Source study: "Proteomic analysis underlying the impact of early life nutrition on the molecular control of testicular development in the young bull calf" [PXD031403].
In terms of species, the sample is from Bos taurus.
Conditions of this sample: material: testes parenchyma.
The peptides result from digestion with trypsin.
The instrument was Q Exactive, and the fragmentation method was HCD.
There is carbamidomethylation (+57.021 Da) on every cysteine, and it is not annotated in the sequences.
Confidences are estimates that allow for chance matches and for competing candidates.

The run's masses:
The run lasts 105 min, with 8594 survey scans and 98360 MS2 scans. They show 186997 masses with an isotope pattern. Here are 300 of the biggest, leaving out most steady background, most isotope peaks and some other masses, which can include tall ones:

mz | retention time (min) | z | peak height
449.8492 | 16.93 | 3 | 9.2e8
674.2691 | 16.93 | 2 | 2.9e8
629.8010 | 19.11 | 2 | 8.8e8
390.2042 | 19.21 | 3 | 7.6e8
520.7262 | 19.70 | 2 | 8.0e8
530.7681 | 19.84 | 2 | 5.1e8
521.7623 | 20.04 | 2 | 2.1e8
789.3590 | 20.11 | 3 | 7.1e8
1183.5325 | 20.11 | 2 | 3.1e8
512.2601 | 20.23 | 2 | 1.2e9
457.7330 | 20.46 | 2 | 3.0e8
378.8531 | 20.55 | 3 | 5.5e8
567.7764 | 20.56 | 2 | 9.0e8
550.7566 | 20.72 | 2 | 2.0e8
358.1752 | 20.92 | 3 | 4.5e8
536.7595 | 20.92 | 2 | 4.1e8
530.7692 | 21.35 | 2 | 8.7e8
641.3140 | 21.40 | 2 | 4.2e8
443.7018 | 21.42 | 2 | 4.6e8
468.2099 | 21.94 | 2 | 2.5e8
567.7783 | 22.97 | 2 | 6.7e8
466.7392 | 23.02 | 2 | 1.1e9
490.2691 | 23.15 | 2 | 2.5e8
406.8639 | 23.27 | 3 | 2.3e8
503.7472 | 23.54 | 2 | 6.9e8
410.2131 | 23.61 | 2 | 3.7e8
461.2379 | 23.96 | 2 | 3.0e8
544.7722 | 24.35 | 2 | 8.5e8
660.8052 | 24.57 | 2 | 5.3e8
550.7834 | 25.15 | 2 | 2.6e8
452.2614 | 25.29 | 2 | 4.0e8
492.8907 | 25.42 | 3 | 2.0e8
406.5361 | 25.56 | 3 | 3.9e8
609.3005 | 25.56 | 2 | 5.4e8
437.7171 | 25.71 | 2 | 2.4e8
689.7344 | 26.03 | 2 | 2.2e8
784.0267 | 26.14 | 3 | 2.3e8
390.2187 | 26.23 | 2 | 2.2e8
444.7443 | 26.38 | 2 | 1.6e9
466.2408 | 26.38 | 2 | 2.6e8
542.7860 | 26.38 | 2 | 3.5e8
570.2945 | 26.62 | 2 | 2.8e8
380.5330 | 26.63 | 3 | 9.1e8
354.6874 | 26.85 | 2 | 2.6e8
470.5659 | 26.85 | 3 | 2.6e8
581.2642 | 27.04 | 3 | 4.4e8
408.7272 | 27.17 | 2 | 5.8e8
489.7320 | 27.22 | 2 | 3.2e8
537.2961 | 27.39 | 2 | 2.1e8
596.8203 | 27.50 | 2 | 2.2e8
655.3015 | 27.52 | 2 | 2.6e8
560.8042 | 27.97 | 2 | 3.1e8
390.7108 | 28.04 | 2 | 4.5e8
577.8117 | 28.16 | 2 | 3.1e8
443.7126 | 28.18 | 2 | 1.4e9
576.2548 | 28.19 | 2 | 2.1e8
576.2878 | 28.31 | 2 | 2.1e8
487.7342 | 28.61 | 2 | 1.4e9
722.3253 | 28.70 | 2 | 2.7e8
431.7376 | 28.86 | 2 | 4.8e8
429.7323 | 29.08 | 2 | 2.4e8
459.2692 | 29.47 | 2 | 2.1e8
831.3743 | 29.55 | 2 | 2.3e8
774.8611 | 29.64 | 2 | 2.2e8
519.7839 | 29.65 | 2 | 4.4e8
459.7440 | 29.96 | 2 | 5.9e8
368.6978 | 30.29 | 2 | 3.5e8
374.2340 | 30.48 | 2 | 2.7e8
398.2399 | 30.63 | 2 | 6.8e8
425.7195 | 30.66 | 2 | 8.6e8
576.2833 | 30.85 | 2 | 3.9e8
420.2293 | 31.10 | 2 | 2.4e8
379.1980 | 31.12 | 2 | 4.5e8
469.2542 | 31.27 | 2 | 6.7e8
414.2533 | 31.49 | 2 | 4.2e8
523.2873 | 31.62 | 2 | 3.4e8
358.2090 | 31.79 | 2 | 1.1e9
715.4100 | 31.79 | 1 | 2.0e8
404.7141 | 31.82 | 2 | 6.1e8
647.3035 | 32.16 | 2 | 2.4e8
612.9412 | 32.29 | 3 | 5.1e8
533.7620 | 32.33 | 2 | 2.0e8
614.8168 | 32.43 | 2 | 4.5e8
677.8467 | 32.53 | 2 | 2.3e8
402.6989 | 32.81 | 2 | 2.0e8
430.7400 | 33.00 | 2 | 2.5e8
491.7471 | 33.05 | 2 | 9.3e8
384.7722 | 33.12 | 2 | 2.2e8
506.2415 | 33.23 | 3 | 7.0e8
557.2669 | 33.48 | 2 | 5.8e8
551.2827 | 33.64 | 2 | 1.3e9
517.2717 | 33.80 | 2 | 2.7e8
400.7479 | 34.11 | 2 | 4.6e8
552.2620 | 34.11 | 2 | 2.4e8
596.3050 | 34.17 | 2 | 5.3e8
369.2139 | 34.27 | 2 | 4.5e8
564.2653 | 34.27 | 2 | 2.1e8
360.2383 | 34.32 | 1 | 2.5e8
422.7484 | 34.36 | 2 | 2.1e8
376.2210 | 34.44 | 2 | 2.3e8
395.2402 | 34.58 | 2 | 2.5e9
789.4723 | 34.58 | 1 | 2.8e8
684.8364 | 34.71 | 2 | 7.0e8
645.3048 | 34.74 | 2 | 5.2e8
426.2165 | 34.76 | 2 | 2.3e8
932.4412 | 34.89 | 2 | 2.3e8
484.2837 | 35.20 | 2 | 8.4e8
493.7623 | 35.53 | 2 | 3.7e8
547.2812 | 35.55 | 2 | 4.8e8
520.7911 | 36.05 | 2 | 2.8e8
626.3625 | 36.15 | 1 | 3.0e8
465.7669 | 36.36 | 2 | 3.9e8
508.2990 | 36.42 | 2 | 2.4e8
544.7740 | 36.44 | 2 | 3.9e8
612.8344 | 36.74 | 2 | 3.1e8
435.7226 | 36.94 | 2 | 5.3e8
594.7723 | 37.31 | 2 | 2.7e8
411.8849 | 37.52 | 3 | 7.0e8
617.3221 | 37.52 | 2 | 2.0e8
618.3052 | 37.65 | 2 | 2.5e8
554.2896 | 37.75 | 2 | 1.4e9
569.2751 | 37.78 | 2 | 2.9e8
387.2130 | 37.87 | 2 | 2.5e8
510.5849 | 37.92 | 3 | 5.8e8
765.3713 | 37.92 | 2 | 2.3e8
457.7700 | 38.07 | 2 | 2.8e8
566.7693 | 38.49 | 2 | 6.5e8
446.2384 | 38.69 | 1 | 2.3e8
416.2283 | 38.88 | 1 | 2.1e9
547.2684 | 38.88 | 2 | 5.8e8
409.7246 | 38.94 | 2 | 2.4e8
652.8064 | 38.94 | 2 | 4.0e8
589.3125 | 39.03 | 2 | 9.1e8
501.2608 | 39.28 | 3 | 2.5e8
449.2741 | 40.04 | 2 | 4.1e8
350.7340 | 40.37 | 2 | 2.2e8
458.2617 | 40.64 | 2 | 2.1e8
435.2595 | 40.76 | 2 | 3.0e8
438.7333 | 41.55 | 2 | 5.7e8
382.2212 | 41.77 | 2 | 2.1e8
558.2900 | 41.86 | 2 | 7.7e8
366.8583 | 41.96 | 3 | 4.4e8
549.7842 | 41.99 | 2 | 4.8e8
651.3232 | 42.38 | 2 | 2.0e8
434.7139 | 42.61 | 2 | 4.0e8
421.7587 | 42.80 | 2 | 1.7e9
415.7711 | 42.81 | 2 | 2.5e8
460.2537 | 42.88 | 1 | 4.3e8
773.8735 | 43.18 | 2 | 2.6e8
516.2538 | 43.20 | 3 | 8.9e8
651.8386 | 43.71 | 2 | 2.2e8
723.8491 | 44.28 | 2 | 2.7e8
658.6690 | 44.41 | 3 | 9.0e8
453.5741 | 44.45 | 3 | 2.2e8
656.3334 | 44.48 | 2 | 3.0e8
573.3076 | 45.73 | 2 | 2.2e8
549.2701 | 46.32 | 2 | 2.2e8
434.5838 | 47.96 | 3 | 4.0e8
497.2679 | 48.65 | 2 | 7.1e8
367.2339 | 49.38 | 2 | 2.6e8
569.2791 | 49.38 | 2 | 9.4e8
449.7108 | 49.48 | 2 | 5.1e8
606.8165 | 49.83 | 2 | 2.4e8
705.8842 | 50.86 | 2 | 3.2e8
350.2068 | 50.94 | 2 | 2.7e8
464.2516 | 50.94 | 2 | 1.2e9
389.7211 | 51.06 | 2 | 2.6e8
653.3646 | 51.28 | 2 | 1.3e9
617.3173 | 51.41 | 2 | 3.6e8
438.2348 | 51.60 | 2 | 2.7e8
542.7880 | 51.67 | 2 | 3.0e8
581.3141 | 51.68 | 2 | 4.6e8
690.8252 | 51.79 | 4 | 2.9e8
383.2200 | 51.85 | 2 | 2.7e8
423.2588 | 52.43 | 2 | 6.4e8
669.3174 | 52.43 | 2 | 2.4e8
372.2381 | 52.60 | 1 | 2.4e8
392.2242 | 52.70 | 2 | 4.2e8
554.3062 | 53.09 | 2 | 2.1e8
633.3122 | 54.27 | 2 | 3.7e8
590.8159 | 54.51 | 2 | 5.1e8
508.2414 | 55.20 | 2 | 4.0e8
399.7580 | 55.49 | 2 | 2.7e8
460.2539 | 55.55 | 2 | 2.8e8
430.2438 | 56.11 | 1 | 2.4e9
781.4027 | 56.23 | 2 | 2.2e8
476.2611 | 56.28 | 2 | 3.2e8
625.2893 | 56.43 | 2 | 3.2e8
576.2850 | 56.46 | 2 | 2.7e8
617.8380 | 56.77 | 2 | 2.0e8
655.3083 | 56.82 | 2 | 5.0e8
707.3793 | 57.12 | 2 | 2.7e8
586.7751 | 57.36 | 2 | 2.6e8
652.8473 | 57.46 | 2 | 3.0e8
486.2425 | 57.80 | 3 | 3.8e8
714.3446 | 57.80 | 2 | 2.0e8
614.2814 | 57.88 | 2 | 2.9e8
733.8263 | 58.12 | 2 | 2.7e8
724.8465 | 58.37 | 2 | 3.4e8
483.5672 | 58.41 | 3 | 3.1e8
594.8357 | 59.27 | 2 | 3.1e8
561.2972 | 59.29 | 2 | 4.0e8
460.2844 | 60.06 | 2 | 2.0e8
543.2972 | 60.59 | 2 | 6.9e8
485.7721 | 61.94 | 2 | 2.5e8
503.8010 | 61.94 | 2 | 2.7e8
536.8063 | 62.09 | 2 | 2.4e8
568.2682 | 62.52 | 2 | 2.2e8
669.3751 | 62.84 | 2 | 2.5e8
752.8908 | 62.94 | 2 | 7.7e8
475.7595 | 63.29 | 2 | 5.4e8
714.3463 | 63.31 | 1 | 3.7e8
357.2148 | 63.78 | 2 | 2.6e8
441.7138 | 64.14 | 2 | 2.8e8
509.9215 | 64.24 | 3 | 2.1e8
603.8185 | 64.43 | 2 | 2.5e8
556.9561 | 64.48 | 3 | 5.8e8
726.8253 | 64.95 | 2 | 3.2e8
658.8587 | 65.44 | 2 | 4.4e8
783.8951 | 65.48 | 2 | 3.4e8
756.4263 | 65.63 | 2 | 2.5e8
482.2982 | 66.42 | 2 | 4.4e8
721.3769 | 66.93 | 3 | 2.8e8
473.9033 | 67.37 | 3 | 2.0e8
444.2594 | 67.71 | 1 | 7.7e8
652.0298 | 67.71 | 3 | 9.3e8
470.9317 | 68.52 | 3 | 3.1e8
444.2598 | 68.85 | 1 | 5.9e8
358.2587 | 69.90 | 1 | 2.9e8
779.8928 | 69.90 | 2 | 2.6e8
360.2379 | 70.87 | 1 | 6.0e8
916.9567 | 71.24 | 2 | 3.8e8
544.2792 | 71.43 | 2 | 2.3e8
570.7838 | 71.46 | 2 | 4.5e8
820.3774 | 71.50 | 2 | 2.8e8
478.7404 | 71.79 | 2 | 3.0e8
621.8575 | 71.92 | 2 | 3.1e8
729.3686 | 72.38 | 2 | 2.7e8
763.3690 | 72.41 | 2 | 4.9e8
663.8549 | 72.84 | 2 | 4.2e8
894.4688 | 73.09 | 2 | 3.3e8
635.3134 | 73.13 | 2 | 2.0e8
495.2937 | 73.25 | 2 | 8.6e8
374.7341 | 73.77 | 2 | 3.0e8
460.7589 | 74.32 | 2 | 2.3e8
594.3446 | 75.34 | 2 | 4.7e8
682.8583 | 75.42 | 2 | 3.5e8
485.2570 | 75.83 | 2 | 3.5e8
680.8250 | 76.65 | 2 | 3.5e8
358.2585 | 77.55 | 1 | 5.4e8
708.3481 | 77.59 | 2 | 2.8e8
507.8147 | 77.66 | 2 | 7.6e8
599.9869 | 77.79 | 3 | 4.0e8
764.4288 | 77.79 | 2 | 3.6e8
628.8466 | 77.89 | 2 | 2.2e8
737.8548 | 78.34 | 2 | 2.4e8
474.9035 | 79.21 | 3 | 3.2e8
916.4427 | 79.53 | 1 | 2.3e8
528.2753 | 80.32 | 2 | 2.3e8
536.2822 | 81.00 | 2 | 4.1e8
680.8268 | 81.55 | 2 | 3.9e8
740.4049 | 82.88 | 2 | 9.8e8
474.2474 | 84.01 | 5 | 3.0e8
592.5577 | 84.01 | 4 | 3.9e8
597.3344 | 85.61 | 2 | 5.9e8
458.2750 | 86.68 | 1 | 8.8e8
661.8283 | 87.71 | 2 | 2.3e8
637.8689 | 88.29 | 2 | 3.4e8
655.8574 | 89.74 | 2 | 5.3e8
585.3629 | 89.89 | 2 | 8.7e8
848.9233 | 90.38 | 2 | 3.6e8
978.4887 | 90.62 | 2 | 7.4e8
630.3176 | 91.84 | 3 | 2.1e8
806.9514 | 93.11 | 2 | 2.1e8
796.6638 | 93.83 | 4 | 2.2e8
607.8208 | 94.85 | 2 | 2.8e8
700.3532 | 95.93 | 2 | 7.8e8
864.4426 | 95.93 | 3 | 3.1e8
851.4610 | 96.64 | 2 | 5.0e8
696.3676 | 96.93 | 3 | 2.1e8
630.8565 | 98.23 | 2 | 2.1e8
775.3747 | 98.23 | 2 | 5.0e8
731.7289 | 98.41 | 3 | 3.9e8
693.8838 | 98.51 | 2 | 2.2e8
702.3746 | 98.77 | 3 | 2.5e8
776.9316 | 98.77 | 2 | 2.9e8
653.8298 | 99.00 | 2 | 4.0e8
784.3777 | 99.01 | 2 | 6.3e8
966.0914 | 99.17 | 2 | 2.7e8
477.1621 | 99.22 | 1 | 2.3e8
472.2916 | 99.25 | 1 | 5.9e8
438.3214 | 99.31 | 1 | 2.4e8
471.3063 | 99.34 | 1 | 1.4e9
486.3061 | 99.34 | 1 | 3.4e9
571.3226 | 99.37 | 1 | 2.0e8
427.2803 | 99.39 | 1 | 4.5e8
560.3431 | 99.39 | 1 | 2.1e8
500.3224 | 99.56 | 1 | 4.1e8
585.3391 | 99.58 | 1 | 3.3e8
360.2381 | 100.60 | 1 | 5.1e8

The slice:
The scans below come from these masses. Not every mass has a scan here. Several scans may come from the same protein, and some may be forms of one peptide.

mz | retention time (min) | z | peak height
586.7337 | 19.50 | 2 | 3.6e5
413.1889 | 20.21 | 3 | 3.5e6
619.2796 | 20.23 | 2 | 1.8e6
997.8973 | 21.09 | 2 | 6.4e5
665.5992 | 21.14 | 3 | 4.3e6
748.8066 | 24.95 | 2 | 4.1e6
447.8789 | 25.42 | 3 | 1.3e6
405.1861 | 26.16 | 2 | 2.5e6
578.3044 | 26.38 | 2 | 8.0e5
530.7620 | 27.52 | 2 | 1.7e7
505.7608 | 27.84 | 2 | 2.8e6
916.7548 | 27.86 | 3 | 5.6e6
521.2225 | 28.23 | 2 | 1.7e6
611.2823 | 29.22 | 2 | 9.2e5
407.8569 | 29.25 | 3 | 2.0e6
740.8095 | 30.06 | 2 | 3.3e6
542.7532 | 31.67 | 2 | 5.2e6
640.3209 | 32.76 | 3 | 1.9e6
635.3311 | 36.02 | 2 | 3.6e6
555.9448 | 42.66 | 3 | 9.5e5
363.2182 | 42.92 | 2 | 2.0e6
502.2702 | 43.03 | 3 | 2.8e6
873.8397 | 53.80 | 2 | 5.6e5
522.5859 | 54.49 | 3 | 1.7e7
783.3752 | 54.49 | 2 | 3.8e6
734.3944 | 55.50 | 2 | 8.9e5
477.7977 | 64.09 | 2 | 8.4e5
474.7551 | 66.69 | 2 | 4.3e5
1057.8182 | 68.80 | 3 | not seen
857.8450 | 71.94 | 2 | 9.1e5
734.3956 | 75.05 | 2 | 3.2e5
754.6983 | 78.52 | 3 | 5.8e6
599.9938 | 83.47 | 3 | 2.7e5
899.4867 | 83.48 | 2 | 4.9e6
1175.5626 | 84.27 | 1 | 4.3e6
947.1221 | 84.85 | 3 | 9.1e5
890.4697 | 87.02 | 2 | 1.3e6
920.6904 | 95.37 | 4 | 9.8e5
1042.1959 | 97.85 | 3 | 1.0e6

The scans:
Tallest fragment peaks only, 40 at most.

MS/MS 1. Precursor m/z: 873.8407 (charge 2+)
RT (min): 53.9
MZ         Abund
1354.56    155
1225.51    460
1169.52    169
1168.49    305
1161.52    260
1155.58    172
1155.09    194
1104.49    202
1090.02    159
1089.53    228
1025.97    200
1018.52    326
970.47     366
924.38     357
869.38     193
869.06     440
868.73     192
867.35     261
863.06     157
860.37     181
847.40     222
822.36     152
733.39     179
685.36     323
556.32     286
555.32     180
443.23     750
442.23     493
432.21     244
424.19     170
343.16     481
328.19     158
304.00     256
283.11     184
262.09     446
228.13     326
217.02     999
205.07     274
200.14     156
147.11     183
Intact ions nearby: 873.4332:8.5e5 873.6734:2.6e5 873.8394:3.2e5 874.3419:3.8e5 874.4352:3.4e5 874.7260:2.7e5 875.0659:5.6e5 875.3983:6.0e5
Putative peptide: M(+15.99)GGMEGPFGGGMENM(+15.99)GR (prob. 45%); M(+15.99)GGMEGPFGGGM(+15.99)ENMGR (prob. 40%)
The doubt is over which residue is modified.
From: Heterogeneous nuclear ribonucleoprotein M (HNRNPM, A0A3Q1MJD5)
Assigned peaks for the first candidate: y8 = 867.35 | y9 = 924.38 | y11 = 1168.49 | y12 = 1225.51 | y13 = 1354.56 | b2 = 205.07 | b3 = 262.09 | y9-CH4SO = 860.37 | y12-CH4SO = 1161.52

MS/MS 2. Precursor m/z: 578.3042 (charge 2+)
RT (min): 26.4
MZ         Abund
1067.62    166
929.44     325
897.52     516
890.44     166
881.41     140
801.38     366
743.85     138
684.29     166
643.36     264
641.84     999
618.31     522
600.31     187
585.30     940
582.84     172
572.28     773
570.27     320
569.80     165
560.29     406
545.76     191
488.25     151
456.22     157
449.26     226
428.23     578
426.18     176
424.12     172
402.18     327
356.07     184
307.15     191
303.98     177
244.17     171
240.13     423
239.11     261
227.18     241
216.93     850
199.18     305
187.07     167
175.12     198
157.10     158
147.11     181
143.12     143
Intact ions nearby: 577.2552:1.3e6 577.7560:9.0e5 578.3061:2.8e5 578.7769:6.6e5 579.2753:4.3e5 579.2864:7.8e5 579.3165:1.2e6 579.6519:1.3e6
Putative peptide: ILQSEPPSER (prob. 99%)
From: Double-stranded RNA-binding protein Staufen homolog 1 (STAU1, A0AAA9S8L6)
Assigned peaks: y1 = 175.12 | y4 = 488.25 | y5 = 585.30 | y7 = 801.38 | y8 = 929.44 | b2 = 227.18 | y8-H2O++ = 456.22 | a2 = 199.18 | precursor-NH3++ = 569.80

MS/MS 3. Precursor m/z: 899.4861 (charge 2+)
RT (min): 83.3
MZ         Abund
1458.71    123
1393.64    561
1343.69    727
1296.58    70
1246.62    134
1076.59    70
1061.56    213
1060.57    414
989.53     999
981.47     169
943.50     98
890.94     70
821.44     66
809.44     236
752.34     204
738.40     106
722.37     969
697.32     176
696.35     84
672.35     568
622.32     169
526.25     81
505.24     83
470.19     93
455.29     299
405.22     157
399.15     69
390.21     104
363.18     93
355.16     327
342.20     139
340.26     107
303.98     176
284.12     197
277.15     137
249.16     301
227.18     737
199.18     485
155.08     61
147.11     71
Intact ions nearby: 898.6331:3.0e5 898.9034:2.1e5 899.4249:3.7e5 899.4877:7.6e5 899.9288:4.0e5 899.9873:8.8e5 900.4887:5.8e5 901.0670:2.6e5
Putative peptide: LLLDPGEAPAVPVYSEK (prob. 99%)
From: NFATC2-interacting protein (NFATC2IP, F6QF17)
Assigned peaks: y1 = 147.11 | y3 = 363.18 | y4 = 526.25 | y6 = 722.37 | y7 = 821.44 | y9 = 989.53 | y10 = 1060.57 | y12 = 1246.62 | y13 = 1343.69 | y13++ = 672.35 | y14 = 1458.71 | b2 = 227.18 | b3 = 340.26 | b4 = 455.29 | b7 = 738.40 | b8 = 809.44 | b11 = 1076.59 | a2 = 199.18 | internal PG = 155.08 | internal PGE = 284.12 | internal LLD = 342.20 | internal PGEA = 355.16 | internal DPGE = 399.15

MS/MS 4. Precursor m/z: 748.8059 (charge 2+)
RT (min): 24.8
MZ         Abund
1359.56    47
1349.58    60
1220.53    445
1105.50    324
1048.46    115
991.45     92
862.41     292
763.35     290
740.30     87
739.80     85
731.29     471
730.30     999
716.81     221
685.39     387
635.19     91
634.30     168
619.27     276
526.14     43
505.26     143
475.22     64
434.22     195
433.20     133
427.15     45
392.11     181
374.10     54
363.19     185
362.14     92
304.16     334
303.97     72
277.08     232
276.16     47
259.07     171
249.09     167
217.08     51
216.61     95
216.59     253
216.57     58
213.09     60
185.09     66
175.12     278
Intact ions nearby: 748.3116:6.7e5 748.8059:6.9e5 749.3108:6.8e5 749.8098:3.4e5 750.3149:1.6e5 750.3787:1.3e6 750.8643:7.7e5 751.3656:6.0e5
Putative peptide: M(+15.99)EDGGEVEEAASEK (prob. 99%)
From: 17S U2 SnRNP complex component HTATSF1 (HTATSF1, A0A3Q1ML81)
Assigned peaks: y2 = 276.16 | y3 = 363.19 | y4 = 434.22 | y5 = 505.26 | y6 = 634.30 | y7 = 763.35 | y8 = 862.41 | y9 = 991.45 | y10 = 1048.46 | y11 = 1105.50 | y12 = 1220.53 | y13 = 1349.58 | b2 = 277.08 | b3 = 392.11 | b6 = 635.19 | b2-CH4SO = 213.09 | b2-H2O = 259.07 | b3-H2O = 374.10 | a2 = 249.09 | precursor-CH4SO++ = 716.81 | precursor-H2O++ = 739.80 | precursor-NH3++ = 740.30 | internal SE = 217.08

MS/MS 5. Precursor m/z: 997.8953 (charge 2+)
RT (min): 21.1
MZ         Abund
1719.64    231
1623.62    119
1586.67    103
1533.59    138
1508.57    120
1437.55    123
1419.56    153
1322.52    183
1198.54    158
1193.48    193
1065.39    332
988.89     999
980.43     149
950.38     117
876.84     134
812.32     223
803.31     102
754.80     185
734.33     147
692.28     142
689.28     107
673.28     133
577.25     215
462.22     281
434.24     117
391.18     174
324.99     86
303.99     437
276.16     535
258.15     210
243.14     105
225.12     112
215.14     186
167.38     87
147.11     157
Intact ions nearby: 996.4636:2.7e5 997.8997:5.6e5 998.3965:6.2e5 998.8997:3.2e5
Putative peptide: ELEDADEKDEEDDADEK (prob. 99%)
From: 17S U2 SnRNP complex component HTATSF1 (HTATSF1, A0A3Q1ML81)
Assigned peaks: y1 = 147.11 | y2 = 276.16 | y3 = 391.18 | y4 = 462.22 | y5 = 577.25 | y6 = 692.28 | y8 = 950.38 | y9 = 1065.39 | y10 = 1193.48 | y11 = 1322.52 | y12 = 1437.55 | y13++ = 754.80 | y14 = 1623.62 | y14++ = 812.32 | y15++ = 876.84 | b2 = 243.14 | b6 = 673.28 | b13 = 1533.59 | b15 = 1719.64 | y2-H2O = 258.15 | y7-H2O = 803.31 | y12-H2O = 1419.56 | b2-H2O = 225.12 | a2 = 215.14 | precursor-H2O++ = 988.89

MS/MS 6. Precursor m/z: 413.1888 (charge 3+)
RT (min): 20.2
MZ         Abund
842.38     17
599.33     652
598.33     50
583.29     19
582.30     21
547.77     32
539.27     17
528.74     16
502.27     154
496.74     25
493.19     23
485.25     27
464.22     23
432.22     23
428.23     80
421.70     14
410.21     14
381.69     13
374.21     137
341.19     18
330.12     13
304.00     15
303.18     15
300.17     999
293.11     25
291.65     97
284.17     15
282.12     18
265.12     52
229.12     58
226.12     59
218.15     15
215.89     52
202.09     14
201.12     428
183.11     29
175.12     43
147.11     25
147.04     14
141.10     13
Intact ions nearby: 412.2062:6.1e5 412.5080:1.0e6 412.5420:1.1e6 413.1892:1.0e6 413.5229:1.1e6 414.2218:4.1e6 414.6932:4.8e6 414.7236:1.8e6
Putative peptide: YEEAM(+15.99)GLSGHK (prob. 90%)
From: NFATC2-interacting protein (NFATC2IP, F6QF17)
Assigned peaks: y1 = 147.11 | y2 = 284.17 | y3 = 341.19 | y4 = 428.23 | y6 = 598.33 | b2 = 293.11 | b4 = 493.19 | y4-H2O = 410.21 | y9-H2O++ = 464.22 | y10-H2O++ = 528.74 | a2 = 265.12

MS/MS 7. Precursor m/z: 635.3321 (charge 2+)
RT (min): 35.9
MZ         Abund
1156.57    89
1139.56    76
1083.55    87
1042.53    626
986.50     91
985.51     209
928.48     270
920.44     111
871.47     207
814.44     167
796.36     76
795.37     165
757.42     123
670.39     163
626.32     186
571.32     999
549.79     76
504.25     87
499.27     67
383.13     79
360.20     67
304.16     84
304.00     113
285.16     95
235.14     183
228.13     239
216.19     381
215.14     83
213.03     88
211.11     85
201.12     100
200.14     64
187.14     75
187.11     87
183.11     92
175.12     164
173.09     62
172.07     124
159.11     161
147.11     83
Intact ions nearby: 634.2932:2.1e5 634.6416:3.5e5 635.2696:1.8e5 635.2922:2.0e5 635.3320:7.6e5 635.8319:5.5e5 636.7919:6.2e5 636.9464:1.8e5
Putative peptide: INGGGGGSVPGIER (prob. 99%)
From: a variant or close relative of Heterogeneous nuclear ribonucleoprotein M (HNRNPM, A0A3Q1MJD5)
Assigned peaks: y1 = 175.12 | y2 = 304.16 | y5 = 571.32 | y6 = 670.39 | y7 = 757.42 | y8 = 814.44 | y9 = 871.47 | y10 = 928.48 | y11 = 985.51 | y12 = 1042.53 | y13 = 1156.57 | b2 = 228.13 | b3 = 285.16 | b2-NH3 = 211.11 | a2 = 200.14 | precursor-H2O++ = 626.32 | internal SV-CO = 159.11 | internal NG = 172.07 | internal SV = 187.11

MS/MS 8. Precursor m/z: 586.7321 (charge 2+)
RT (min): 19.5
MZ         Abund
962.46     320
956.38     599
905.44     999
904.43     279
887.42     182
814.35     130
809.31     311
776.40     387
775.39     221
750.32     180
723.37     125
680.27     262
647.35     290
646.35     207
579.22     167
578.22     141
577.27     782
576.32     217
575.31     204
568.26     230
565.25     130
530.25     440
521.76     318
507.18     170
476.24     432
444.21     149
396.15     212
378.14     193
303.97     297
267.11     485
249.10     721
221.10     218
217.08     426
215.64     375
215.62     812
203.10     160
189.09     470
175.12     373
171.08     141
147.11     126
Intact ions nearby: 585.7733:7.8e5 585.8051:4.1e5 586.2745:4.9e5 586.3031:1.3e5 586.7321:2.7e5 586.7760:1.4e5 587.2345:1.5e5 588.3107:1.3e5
Putative peptide: SEFEDDSSEK (prob. 99%)
From: 17S U2 SnRNP complex component HTATSF1 (HTATSF1, A0A3Q1ML81)
Assigned peaks: y1 = 147.11 | y5 = 565.25 | y6 = 680.27 | y7 = 809.31 | y8 = 956.38 | b2 = 217.08 | y7-H2O++ = 396.15 | a2 = 189.09 | precursor-NH3++ = 578.22

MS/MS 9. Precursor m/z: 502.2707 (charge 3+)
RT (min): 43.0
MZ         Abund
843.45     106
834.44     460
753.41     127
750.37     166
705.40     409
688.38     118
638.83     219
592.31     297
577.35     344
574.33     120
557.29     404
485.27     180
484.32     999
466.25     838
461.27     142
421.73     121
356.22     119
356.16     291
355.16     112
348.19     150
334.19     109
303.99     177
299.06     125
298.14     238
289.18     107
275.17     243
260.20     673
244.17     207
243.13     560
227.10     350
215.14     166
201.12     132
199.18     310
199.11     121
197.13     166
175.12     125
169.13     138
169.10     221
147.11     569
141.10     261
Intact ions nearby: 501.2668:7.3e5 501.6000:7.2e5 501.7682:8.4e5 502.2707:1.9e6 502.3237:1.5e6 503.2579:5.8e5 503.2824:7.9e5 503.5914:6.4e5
Putative peptide: LLTQDEVEPVHPK (prob. 90%)
From: Death-inducer obliterator 1 (DIDO1, E1BCR2)
Assigned peaks: y1 = 147.11 | y2 = 244.17 | y5 = 577.35 | y5++ = 289.18 | y6-H2O = 688.38 | a2 = 199.18
Probably mixed in: APEIMLNSK (2+), giving b2 = 169.10 | b3 = 298.14 | y3 = 348.19 | y4 = 461.27 | y5 = 592.31 | y6 = 705.40 | y7 = 834.44

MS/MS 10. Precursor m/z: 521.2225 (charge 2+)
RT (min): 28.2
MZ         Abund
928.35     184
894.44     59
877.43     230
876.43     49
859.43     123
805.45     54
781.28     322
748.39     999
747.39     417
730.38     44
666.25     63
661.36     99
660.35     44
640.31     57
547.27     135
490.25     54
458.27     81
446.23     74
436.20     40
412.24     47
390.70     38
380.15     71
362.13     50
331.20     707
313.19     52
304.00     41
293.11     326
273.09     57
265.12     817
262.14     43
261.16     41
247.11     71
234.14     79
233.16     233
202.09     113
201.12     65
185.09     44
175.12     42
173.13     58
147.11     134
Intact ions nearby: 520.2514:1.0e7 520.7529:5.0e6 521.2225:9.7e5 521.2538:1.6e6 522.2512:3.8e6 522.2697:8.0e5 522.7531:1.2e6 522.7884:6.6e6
Putative peptide: LFDDDSSDK (prob. 99%)
From: 17S U2 SnRNP complex component HTATSF1 (HTATSF1, A0A3Q1ML81)
Assigned peaks: y1 = 147.11 | y2 = 262.14 | y4 = 436.20 | y6 = 666.25 | y7 = 781.28 | y8 = 928.35 | b2 = 261.16 | a2 = 233.16
Probably mixed in: YESLTDPSK (2+), giving y2 = 234.14 | b2 = 293.11 | y3 = 331.20 | b3 = 380.15 | y4 = 446.23 | y5 = 547.27 | y6 = 660.35 | y7 = 747.39 | y8 = 876.43

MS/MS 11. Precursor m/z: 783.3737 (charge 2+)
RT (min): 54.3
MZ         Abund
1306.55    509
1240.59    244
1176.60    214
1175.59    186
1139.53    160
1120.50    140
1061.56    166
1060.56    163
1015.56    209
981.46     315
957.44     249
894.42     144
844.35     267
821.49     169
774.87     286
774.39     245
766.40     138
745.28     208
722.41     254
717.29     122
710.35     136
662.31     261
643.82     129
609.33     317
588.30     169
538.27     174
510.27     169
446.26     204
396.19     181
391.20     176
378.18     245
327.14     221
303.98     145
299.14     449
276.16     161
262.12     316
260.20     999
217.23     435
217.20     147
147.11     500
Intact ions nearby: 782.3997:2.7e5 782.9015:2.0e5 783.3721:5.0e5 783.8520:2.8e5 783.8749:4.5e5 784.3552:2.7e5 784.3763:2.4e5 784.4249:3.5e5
Putative peptide: FNECGHVLYADIK (prob. 99%)
From: Heterogeneous nuclear ribonucleoprotein M (HNRNPM, A0A3Q1MJD5)
Assigned peaks: y1 = 147.11 | y2 = 260.20 | y4 = 446.26 | y5 = 609.33 | y6 = 722.41 | y7 = 821.49 | y9 = 1015.56 | y10 = 1175.59 | y10++ = 588.30 | b2 = 262.12 | b6 = 745.28 | b7 = 844.35 | b8 = 957.44 | b9 = 1120.50 | b11 = 1306.55 | y11-H2O++ = 643.82 | precursor-NH3++ = 774.87 | y10 iso1 = 1176.60

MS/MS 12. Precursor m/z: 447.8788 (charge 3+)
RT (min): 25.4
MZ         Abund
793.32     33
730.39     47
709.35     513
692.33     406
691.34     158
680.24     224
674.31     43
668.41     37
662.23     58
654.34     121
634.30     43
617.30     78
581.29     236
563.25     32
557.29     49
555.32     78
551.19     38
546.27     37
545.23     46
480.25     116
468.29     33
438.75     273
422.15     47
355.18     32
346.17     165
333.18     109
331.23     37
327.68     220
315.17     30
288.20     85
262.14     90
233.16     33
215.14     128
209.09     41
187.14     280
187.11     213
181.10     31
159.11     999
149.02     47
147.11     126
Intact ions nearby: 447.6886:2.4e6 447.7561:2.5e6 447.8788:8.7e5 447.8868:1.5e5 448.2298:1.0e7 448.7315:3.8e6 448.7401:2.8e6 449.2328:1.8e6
Putative peptide: EM(+15.99)SNINHPDIR (prob. 50%); other (prob. 50%)
From: Protein MON2 homolog (MON2, A0AAA9T6Y7), if the peptide is right
Assigned peaks: y2 = 288.20
Probably mixed in: EPLSHALK (2+), giving y1 = 147.11 | y3 = 331.23 | y4 = 468.29 | y5 = 555.32 | y6 = 668.41

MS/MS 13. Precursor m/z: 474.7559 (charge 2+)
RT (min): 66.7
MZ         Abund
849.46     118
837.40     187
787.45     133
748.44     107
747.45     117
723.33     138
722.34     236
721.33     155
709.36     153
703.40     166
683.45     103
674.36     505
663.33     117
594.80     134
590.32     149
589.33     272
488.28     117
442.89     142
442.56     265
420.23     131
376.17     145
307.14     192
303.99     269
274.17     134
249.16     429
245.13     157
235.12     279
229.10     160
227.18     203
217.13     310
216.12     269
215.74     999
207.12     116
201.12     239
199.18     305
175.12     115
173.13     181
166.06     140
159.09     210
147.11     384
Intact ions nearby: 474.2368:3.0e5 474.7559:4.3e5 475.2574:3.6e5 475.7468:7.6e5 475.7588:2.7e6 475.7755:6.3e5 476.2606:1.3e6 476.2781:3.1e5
Putative peptide: no confident match

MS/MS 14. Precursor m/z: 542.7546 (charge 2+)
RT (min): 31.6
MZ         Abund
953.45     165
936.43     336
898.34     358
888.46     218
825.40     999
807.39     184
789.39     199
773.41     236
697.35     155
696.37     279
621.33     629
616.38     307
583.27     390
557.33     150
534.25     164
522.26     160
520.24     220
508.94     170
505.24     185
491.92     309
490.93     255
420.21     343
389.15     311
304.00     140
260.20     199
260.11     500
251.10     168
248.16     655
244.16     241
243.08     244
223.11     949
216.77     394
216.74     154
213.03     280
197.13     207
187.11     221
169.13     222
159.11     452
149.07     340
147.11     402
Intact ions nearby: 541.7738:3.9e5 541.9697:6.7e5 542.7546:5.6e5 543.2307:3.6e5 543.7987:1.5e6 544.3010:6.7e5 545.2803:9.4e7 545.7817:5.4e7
Putative peptide: MQELYGDTK (prob. 99%)
From: 17S U2 SnRNP complex component HTATSF1 (HTATSF1, A0A3Q1ML81)
Assigned peaks: y1 = 147.11 | y2 = 248.16 | y4 = 420.21 | y5 = 583.27 | y7 = 825.40 | y8 = 953.45 | b2 = 260.11 | b3 = 389.15 | y7-H2O = 807.39 | y8-NH3 = 936.43 | b2-NH3 = 243.08

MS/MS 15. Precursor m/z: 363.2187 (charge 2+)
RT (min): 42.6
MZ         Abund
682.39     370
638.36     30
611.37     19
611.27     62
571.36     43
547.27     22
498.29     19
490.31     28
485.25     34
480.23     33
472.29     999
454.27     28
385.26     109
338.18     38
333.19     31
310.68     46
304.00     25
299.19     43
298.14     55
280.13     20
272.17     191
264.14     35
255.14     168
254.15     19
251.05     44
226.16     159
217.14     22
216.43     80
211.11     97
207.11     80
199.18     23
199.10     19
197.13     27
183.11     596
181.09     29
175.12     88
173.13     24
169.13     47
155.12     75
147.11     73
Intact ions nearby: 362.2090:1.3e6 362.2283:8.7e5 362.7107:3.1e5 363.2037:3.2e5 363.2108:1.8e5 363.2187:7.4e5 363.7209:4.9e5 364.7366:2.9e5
Putative peptide: GPVSLPR (prob. 75%); PVGSLPR (prob. 25%)
The evidence is split between these peptides.
From: A-kinase anchoring protein 13 (AKAP13, A0A3Q1MRE3), if the peptide is right
Assigned peaks for the first candidate: y1 = 175.12 | y2 = 272.17 | y3 = 385.26 | y4 = 472.29 | y5 = 571.36 | b3 = 254.15 | b5 = 454.27 | y2-NH3 = 255.14 | a3 = 226.16 | internal PV-CO = 169.13 | internal PV = 197.13

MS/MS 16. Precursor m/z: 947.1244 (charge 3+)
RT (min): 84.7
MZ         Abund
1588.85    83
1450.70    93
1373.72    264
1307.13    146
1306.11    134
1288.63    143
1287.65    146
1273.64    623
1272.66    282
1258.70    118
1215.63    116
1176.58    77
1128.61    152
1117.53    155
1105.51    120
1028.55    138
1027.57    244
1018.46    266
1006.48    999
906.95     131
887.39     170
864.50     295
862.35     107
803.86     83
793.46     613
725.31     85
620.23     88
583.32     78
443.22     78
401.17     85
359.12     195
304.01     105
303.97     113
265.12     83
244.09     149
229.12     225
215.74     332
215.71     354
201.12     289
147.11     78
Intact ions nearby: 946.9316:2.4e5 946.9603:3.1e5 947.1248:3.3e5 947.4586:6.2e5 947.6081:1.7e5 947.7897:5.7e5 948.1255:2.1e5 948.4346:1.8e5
Putative peptide: VEGDTCSLNEFTITGSTYAPIGEIHK (prob. 90%)
From: Calcium-transporting ATPase (ATP2A2, A0AAA9T933)
Assigned peaks: y1 = 147.11 | y5 = 583.32 | y7 = 793.46 | y8 = 864.50 | y9 = 1027.57 | y10 = 1128.61 | y11 = 1215.63 | y12 = 1272.66 | y13 = 1373.72 | y24++ = 1306.11 | b2 = 229.12 | b4 = 401.17 | b8 = 862.35 | a2 = 201.12
Probably mixed in: DQDFNPAVPLAENFCR (2+), giving b2 = 244.09 | b3 = 359.12 | b5 = 620.23 | b8 = 887.39 | y8 = 1006.48 | y10 = 1176.58 | y11 = 1273.64

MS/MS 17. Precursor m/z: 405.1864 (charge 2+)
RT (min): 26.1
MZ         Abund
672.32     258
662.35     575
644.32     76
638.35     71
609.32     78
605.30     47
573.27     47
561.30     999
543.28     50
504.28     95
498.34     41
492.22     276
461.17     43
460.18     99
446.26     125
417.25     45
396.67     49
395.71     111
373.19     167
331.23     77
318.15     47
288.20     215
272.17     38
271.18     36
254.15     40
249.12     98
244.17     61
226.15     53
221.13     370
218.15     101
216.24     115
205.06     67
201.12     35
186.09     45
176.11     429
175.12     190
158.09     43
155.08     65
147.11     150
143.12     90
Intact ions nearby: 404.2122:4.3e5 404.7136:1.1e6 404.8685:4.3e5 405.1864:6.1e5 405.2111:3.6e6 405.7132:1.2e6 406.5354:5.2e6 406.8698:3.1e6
Putative peptide: M(+15.99)GLGMER (prob. 90%)
From: Heterogeneous nuclear ribonucleoprotein M (HNRNPM, A0A3Q1MJD5)
Assigned peaks: y1 = 175.12 | y4 = 492.22 | y5 = 605.30 | b2 = 205.06 | b3 = 318.15 | y1-NH3 = 158.09 | y6-H2O = 644.32 | b3-CH4SO = 254.15 | precursor-CH4SO++ = 373.19

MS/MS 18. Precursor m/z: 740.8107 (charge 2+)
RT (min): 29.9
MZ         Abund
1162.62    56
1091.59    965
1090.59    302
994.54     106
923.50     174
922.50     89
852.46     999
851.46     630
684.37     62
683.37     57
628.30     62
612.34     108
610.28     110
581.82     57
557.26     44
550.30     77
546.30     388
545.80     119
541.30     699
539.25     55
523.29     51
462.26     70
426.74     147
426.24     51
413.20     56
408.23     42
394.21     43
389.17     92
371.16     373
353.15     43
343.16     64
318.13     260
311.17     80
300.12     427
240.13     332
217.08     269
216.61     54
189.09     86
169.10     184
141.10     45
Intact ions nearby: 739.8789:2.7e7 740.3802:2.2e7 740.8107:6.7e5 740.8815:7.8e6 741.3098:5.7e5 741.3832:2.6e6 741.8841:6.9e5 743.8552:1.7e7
Putative peptide: MEDGGEVEEAASEK (prob. 60%); other (prob. 40%)
From: 17S U2 SnRNP complex component HTATSF1 (HTATSF1, A0A3Q1ML81), if the peptide is right
Assigned peaks: no assignments

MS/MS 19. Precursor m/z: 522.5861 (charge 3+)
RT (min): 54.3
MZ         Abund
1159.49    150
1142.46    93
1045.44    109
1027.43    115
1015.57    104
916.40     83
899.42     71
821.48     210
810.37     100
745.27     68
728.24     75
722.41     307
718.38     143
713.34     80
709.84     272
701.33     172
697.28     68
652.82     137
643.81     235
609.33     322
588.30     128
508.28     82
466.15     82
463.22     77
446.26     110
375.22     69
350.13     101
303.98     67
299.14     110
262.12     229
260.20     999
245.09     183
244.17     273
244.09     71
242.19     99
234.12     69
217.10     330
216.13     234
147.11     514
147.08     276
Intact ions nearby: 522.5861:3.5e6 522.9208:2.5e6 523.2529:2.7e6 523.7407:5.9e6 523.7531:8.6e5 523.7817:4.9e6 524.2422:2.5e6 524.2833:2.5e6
Same neutral mass as scan 11, at another charge and at about the same time. The peaks in common include that scan's y1, y2, y4, y5, y6, y7, y9 and y10++.
Putative peptide: FNECGHVLYADIK (prob. 99%)
From: Heterogeneous nuclear ribonucleoprotein M (HNRNPM, A0A3Q1MJD5)
Assigned peaks: y1 = 147.11 | y2 = 260.20 | y3 = 375.22 | y4 = 446.26 | y5 = 609.33 | y6 = 722.41 | y7 = 821.48 | y9 = 1015.57 | y9++ = 508.28 | y10++ = 588.30 | y11++ = 652.82 | y12++ = 709.84 | b2 = 262.12 | b6 = 745.27 | y2-H2O = 242.19 | y11-H2O++ = 643.81 | y12-NH3++ = 701.33 | b2-NH3 = 245.09 | b6-NH3 = 728.24 | a2 = 234.12 | internal NE = 244.09 | internal YAD = 350.13 | internal LYAD = 463.22

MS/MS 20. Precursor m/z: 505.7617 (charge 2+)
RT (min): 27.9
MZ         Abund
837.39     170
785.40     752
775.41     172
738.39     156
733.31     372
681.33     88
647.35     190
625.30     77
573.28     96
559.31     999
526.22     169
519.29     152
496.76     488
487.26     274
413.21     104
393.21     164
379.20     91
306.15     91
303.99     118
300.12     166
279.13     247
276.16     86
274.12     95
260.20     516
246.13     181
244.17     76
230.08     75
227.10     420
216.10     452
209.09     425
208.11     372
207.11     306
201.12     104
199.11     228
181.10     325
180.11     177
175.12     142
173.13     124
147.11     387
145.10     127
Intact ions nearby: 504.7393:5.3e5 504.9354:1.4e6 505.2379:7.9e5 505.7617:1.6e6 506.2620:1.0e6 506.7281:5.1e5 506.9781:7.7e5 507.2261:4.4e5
Putative peptide: QPPEPSDLK (prob. 99%)
From: 17S U2 SnRNP complex component HTATSF1 (HTATSF1, A0A3Q1ML81)
Assigned peaks: y1 = 147.11 | y2 = 260.20 | y5 = 559.31 | y7 = 785.40 | y7++ = 393.21 | b2-H2O = 208.11 | b2-NH3 = 209.09 | b3-NH3 = 306.15 | b7-H2O = 733.31 | precursor-H2O++ = 496.76 | internal PE-CO = 199.11 | internal PE = 227.10 | internal PSD = 300.12 | internal PEPSD = 526.22

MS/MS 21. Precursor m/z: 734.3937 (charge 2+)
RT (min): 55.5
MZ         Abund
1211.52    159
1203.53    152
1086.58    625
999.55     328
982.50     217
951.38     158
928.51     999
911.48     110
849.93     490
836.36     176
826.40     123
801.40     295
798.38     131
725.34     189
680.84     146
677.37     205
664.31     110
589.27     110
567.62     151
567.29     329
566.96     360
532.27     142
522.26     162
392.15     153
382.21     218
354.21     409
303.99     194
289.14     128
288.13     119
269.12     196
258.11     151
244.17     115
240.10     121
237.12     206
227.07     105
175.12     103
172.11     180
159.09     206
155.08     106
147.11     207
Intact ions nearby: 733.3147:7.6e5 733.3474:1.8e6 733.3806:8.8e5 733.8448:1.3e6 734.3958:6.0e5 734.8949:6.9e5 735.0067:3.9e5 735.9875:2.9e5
Putative peptide: GGPGLSAPSLVEQQK (prob. 99%)
From: Death-inducer obliterator 1 (DIDO1, E1BCR2)
Assigned peaks: y1 = 147.11 | y4 = 532.27 | y8 = 928.51 | y9 = 999.55 | y10 = 1086.58 | y13++ = 677.37 | b4 = 269.12 | b5 = 382.21 | y8-NH3 = 911.48 | b7-H2O = 522.26 | a5 = 354.21

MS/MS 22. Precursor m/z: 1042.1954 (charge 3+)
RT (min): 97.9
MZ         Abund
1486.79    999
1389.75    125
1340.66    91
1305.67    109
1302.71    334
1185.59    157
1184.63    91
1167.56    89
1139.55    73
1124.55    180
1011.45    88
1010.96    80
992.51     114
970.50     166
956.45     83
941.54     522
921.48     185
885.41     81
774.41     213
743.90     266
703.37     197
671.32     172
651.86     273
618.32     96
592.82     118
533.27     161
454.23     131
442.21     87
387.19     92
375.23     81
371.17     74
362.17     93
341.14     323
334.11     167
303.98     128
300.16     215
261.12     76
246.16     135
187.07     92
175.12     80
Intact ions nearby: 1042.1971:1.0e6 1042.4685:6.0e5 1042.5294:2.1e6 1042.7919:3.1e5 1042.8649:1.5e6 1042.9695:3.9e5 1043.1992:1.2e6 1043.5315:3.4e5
Putative peptide: DAISQPCLATQPDQLPSPYTPLLQDSLR (prob. 99%)
From: Scavenger receptor class B member 1 (SCARB1, A4IFC6)
Assigned peaks: y1 = 175.12 | y3 = 375.23 | y5 = 618.32 | y8 = 941.54 | y11 = 1302.71 | y11++ = 651.86 | y12 = 1389.75 | y13 = 1486.79 | y13++ = 743.90 | y17++ = 970.50 | y23++ = 1305.67 | b2 = 187.07 | b3 = 300.16 | b4 = 387.19 | b8 = 885.41 | b9 = 956.45 | b11-H2O = 1167.56 | internal PY = 261.12 | internal QPD = 341.14 | internal PYT = 362.17 | internal PCL = 371.17 | internal PCLA = 442.21 | internal PDQL = 454.23 | internal PCLATQ = 671.32

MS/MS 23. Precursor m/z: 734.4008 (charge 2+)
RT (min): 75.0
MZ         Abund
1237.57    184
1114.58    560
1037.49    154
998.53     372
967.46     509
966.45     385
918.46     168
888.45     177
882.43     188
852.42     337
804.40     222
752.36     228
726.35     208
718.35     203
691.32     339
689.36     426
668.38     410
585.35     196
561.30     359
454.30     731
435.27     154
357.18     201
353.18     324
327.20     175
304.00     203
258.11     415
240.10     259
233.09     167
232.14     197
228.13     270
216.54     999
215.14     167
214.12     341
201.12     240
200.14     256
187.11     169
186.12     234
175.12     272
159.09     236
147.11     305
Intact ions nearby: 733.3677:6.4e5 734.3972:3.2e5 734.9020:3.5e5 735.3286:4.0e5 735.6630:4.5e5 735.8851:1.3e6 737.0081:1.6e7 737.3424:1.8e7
Putative peptide: EQLVDQGIMPPLK (prob. 75%); other (prob. 25%)
From: Myocardin related transcription factor B (MRTFB, A0A3Q1MAN2), if the peptide is right
Assigned peaks: y1 = 147.11 | y4 = 454.30 | y5 = 585.35 | y9 = 998.53 | b2 = 258.11 | b2-H2O = 240.10 | b3-H2O = 353.18 | b7-H2O = 752.36

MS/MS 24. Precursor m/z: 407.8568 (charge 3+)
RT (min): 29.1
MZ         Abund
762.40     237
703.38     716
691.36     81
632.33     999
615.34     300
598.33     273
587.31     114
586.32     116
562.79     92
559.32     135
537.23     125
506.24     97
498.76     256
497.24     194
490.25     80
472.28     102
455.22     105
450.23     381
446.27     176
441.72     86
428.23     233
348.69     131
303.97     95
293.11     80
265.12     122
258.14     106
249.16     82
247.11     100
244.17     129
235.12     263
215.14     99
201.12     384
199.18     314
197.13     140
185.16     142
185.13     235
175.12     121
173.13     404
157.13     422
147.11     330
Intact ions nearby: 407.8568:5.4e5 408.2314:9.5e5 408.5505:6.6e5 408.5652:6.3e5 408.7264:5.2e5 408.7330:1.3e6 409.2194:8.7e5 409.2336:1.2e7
Compared with scan 6, the neutral mass is about 16.00 Da lighter. Recurring here: that scan's b2, y1, y4 and y6.
Putative peptide: YEEAMGLSGHK (prob. 90%)
From: NFATC2-interacting protein (NFATC2IP, F6QF17)
Assigned peaks: y1 = 147.11 | y4 = 428.23 | y6 = 598.33 | b2 = 293.11 | a2 = 265.12

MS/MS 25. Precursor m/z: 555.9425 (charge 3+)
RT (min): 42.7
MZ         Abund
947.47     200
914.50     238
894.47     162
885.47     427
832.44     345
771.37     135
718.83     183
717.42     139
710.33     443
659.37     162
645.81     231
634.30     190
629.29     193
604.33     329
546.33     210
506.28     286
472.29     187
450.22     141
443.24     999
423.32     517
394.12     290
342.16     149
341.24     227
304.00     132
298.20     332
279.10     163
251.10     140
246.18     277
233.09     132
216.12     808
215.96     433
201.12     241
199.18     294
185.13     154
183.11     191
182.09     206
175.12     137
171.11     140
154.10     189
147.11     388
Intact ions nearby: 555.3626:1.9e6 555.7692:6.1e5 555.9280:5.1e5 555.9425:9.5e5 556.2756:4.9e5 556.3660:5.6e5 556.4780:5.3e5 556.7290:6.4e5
Putative peptide: (-17.03)-QALLNSAVDHGSDEVK (prob. 90%)
From: T-complex protein 1 subunit beta (CCT2, Q3ZBH0)
Assigned peaks: y1 = 147.11 | y2 = 246.18 | y6 = 634.30 | y7 = 771.37 | y12++ = 629.29

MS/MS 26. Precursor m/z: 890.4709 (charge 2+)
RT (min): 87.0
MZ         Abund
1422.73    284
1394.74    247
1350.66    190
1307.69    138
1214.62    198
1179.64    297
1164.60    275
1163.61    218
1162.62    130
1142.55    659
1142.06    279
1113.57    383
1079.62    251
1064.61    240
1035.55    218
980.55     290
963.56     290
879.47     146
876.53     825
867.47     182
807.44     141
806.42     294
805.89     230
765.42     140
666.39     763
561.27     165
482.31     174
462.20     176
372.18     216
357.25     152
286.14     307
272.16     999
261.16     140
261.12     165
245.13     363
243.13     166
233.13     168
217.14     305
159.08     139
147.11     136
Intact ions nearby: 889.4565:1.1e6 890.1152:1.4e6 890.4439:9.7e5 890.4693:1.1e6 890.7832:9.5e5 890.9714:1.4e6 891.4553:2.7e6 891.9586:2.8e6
Putative peptide: MLLDQDTSPLPSPLPR (prob. 99%)
From: NFATC2-interacting protein (NFATC2IP, F6QF17)
Assigned peaks: y4 = 482.31 | y6 = 666.39 | y8 = 876.53 | y9 = 963.56 | y10 = 1064.61 | y11 = 1179.64 | y12 = 1307.69 | y13 = 1422.73 | b2 = 245.13 | y11-NH3 = 1162.62 | a2 = 217.14
Probably mixed in: GLDVDSLVIEHIQVNK (2+), giving y1 = 147.11 | y2 = 261.16 | b3 = 286.14 | y7 = 867.47 | y8 = 980.55 | y9 = 1079.62

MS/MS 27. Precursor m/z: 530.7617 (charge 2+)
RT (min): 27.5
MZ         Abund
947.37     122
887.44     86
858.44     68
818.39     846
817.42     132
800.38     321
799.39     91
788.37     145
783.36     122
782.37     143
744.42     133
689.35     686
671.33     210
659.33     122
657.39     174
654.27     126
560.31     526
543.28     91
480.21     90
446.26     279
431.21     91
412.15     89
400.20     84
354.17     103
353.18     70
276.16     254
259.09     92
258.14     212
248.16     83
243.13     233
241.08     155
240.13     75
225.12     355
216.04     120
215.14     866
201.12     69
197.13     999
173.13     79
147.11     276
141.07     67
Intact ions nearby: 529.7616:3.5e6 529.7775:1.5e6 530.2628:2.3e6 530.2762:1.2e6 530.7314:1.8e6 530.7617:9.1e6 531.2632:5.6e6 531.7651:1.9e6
Putative peptide: ELEENGLEK (prob. 99%)
From: 17S U2 SnRNP complex component HTATSF1 (HTATSF1, A0A3Q1ML81)
Assigned peaks: y1 = 147.11 | y2 = 276.16 | y4 = 446.26 | y5 = 560.31 | y6 = 689.35 | y7 = 818.39 | b2 = 243.13 | y2-H2O = 258.14 | y5-NH3 = 543.28 | y6-H2O = 671.33 | y7-H2O = 800.38 | b2-H2O = 225.12 | b3-H2O = 354.17 | b6-H2O = 654.27 | a2 = 215.14 | internal EE-H2O = 241.08 | internal EE = 259.09

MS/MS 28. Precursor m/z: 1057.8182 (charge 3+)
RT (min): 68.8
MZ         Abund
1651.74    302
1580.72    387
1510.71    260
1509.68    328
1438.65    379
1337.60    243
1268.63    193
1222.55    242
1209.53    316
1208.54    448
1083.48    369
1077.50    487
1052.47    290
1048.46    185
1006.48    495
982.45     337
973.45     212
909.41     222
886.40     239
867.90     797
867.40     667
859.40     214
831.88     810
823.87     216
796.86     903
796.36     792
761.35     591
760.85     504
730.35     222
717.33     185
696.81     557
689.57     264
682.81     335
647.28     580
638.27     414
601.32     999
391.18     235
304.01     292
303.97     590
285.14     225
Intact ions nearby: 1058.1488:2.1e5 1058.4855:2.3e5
Putative peptide: HFSEHPGTSQANVQAAATEMAFEEPIDEK (prob. 99%)
From: 17S U2 SnRNP complex component HTATSF1 (HTATSF1, A0A3Q1ML81)
Assigned peaks: y3 = 391.18 | y5 = 601.32 | y6 = 730.35 | y7 = 859.40 | y8 = 1006.48 | y9 = 1077.50 | y10 = 1208.54 | y11 = 1337.60 | y12 = 1438.65 | y13 = 1509.68 | y14 = 1580.72 | y15 = 1651.74 | b2 = 285.14 | b5 = 638.27 | b12++ = 647.28 | b13++ = 696.81 | b14++ = 760.85 | b15++ = 796.36 | b16++ = 831.88 | b17++ = 867.40 | b19++ = 982.45 | b21++ = 1083.48 | b18-NH3++ = 909.41 | b19-H2O++ = 973.45 | b14++ iso1 = 761.35 | b15++ iso1 = 796.86 | b17++ iso1 = 867.90

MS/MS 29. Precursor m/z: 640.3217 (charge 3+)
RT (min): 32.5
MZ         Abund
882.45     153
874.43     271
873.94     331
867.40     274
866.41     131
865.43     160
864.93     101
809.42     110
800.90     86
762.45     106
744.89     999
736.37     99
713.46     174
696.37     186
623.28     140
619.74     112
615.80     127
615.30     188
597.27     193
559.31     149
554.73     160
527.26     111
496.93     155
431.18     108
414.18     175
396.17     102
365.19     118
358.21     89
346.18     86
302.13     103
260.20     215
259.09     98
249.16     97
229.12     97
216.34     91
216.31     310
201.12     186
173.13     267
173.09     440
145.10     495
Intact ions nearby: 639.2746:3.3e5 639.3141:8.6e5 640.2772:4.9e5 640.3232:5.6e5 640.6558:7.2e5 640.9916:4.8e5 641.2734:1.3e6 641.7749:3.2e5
Putative peptide: TAEEPPQRQPPEPSDLK (prob. 90%)
From: 17S U2 SnRNP complex component HTATSF1 (HTATSF1, A0A3Q1ML81)
Assigned peaks: y2 = 260.20 | y5 = 559.31 | y8 = 882.45 | y12++ = 696.37 | y13++ = 744.89 | y14++ = 809.42 | y15++ = 873.94 | b2 = 173.09 | b3 = 302.13 | b4 = 431.18 | y8-NH3 = 865.43 | y13-NH3++ = 736.37 | y14-NH3++ = 800.90 | y15-H2O++ = 864.93 | a2 = 145.10 | internal DL-CO = 201.12 | internal DL = 229.12 | internal EE = 259.09

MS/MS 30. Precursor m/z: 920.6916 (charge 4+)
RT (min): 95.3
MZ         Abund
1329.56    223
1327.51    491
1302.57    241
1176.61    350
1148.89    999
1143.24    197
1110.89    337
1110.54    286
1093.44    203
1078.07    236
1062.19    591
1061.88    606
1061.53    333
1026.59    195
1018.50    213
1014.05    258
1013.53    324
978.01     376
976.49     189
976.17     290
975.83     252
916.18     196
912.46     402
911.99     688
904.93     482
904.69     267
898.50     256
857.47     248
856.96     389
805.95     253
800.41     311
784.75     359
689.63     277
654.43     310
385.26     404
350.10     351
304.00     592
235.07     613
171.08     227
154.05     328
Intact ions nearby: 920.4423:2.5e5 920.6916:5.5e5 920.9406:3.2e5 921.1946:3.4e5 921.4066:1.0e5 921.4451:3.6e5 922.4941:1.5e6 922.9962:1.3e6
Putative peptide: unidentified

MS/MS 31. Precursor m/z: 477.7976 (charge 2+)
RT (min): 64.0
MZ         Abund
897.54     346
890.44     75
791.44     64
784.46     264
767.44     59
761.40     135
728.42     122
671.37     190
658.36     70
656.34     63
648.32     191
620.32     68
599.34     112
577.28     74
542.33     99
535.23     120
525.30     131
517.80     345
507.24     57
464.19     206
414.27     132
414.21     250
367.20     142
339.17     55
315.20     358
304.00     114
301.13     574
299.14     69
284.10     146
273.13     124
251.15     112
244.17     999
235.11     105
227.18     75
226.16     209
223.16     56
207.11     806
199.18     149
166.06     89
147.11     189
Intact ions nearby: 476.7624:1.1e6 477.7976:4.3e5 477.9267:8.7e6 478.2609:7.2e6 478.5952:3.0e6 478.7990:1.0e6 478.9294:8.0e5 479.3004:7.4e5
Putative peptide: IIIEELPK (prob. 90%)
From: Collagen triple helix repeat containing 1 (CTHRC1, A0AAA9TLF1)
Assigned peaks: y1 = 147.11 | y2 = 244.17 | y6 = 728.42 | b2 = 227.18 | y2-H2O = 226.16 | a2 = 199.18
Probably mixed in: AYYHLLEQVAPK (3+), giving b2 = 235.11 | y3 = 315.20 | y4 = 414.27 | b4 = 535.23 | y5 = 542.33 | b5 = 648.32 | y6 = 671.37 | b6 = 761.40 | y7 = 784.46 | b7 = 890.44 | y8 = 897.54

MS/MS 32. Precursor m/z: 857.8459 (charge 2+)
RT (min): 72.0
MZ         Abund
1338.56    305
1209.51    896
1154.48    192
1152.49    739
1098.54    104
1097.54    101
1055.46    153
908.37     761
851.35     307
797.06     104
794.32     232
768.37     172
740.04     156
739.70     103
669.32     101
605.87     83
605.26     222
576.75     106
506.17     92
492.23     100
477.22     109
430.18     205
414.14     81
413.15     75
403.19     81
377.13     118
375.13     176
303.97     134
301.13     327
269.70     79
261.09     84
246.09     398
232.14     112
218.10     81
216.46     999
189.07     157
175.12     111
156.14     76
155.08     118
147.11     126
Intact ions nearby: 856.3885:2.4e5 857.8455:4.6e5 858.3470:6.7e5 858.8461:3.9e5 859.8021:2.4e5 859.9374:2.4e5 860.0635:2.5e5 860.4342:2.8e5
Putative peptide: MGGMEGPFGGGMENMGR (prob. 99%)
From: Heterogeneous nuclear ribonucleoprotein M (HNRNPM, A0A3Q1MJD5)
Assigned peaks: y1 = 175.12 | y2 = 232.14 | y4 = 477.22 | y7 = 794.32 | y8 = 851.35 | y9 = 908.37 | y11 = 1152.49 | y11++ = 576.75 | y12 = 1209.51 | y12++ = 605.26 | y13 = 1338.56 | b2 = 189.07 | b3 = 246.09 | b4 = 377.13 | b5 = 506.17 | a3 = 218.10 | internal GP = 155.08 | internal ME = 261.09 | internal MEN = 375.13

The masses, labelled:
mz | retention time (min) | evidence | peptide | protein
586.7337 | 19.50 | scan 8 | SEFEDDSSEK | HTATSF1
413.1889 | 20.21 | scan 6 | YEEAM(+15.99)GLSGHK | NFATC2IP
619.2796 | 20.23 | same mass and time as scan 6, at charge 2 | YEEAM(+15.99)GLSGHK | NFATC2IP
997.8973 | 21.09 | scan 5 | ELEDADEKDEEDDADEK | HTATSF1
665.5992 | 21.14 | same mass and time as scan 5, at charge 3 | ELEDADEKDEEDDADEK | HTATSF1
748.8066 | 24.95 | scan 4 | M(+15.99)EDGGEVEEAASEK | HTATSF1
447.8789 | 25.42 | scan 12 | EM(+15.99)SNINHPDIR (uncertain) | MON2, if the peptide is right
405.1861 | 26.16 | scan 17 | M(+15.99)GLGMER | HNRNPM
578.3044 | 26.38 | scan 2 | ILQSEPPSER | STAU1
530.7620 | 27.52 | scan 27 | ELEENGLEK | HTATSF1
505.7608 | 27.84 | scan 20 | QPPEPSDLK | HTATSF1
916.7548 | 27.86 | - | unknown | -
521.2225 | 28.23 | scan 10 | LFDDDSSDK | HTATSF1
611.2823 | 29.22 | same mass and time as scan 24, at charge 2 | YEEAMGLSGHK | NFATC2IP
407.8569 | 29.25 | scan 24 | YEEAMGLSGHK | NFATC2IP
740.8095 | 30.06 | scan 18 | MEDGGEVEEAASEK (uncertain) | HTATSF1, if the peptide is right
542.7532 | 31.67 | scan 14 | MQELYGDTK | HTATSF1
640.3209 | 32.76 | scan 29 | TAEEPPQRQPPEPSDLK | HTATSF1
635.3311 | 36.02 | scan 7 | INGGGGGSVPGIER | a variant or close relative of HNRNPM
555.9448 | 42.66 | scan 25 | (-17.03)-QALLNSAVDHGSDEVK | CCT2
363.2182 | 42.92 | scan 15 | GPVSLPR (uncertain) | AKAP13, if the peptide is right
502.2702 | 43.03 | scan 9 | LLTQDEVEPVHPK | DIDO1
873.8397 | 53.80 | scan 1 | M(+15.99)GGMEGPFGGGMENM(+15.99)GR (site uncertain) | HNRNPM
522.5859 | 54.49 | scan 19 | FNECGHVLYADIK | HNRNPM
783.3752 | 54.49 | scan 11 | FNECGHVLYADIK | HNRNPM
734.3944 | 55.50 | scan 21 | GGPGLSAPSLVEQQK | DIDO1
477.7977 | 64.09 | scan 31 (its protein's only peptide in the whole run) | IIIEELPK | CTHRC1 (rests on one peptide)
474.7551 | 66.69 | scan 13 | unknown | -
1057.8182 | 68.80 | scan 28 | HFSEHPGTSQANVQAAATEMAFEEPIDEK | HTATSF1
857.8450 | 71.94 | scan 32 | MGGMEGPFGGGMENMGR | HNRNPM
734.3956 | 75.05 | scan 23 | EQLVDQGIMPPLK (uncertain) | MRTFB, if the peptide is right
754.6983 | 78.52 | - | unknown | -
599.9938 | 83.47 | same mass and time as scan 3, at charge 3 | LLLDPGEAPAVPVYSEK | NFATC2IP
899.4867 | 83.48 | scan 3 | LLLDPGEAPAVPVYSEK | NFATC2IP
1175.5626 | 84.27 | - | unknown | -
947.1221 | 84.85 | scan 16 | VEGDTCSLNEFTITGSTYAPIGEIHK | ATP2A2
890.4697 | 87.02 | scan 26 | MLLDQDTSPLPSPLPR | NFATC2IP
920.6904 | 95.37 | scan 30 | unknown | -
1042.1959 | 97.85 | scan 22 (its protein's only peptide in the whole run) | DAISQPCLATQPDQLPSPYTPLLQDSLR | SCARB1 (rests on one peptide)

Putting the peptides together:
- Scans 1, 7, 11, 17, 19 and 32: 4 peptides of Heterogeneous nuclear ribonucleoprotein M (HNRNPM, A0A3Q1MJD5) or of its close relatives.
- Scans 3, 6, 24 and 26: 3 peptides of NFATC2-interacting protein (NFATC2IP, F6QF17). These scans cover residues 112-128, 189-204 and 376-386 of its 424 residues.
- Scans 4, 5, 8, 10, 14, 20, 27, 28 and 29: 9 peptides of 17S U2 SnRNP complex component HTATSF1 (HTATSF1, A0A3Q1ML81). These scans cover residues 18-26, 96-112, 401-429, 434-447, 581-589, 617-626, 672-688 and 724-732 of its 773 residues. Scan 18 may belong here too.
- Scans 9 and 21: 2 peptides of Death-inducer obliterator 1 (DIDO1, E1BCR2). These scans cover residues 1220-1232 and 1457-1471 of its 2196 residues.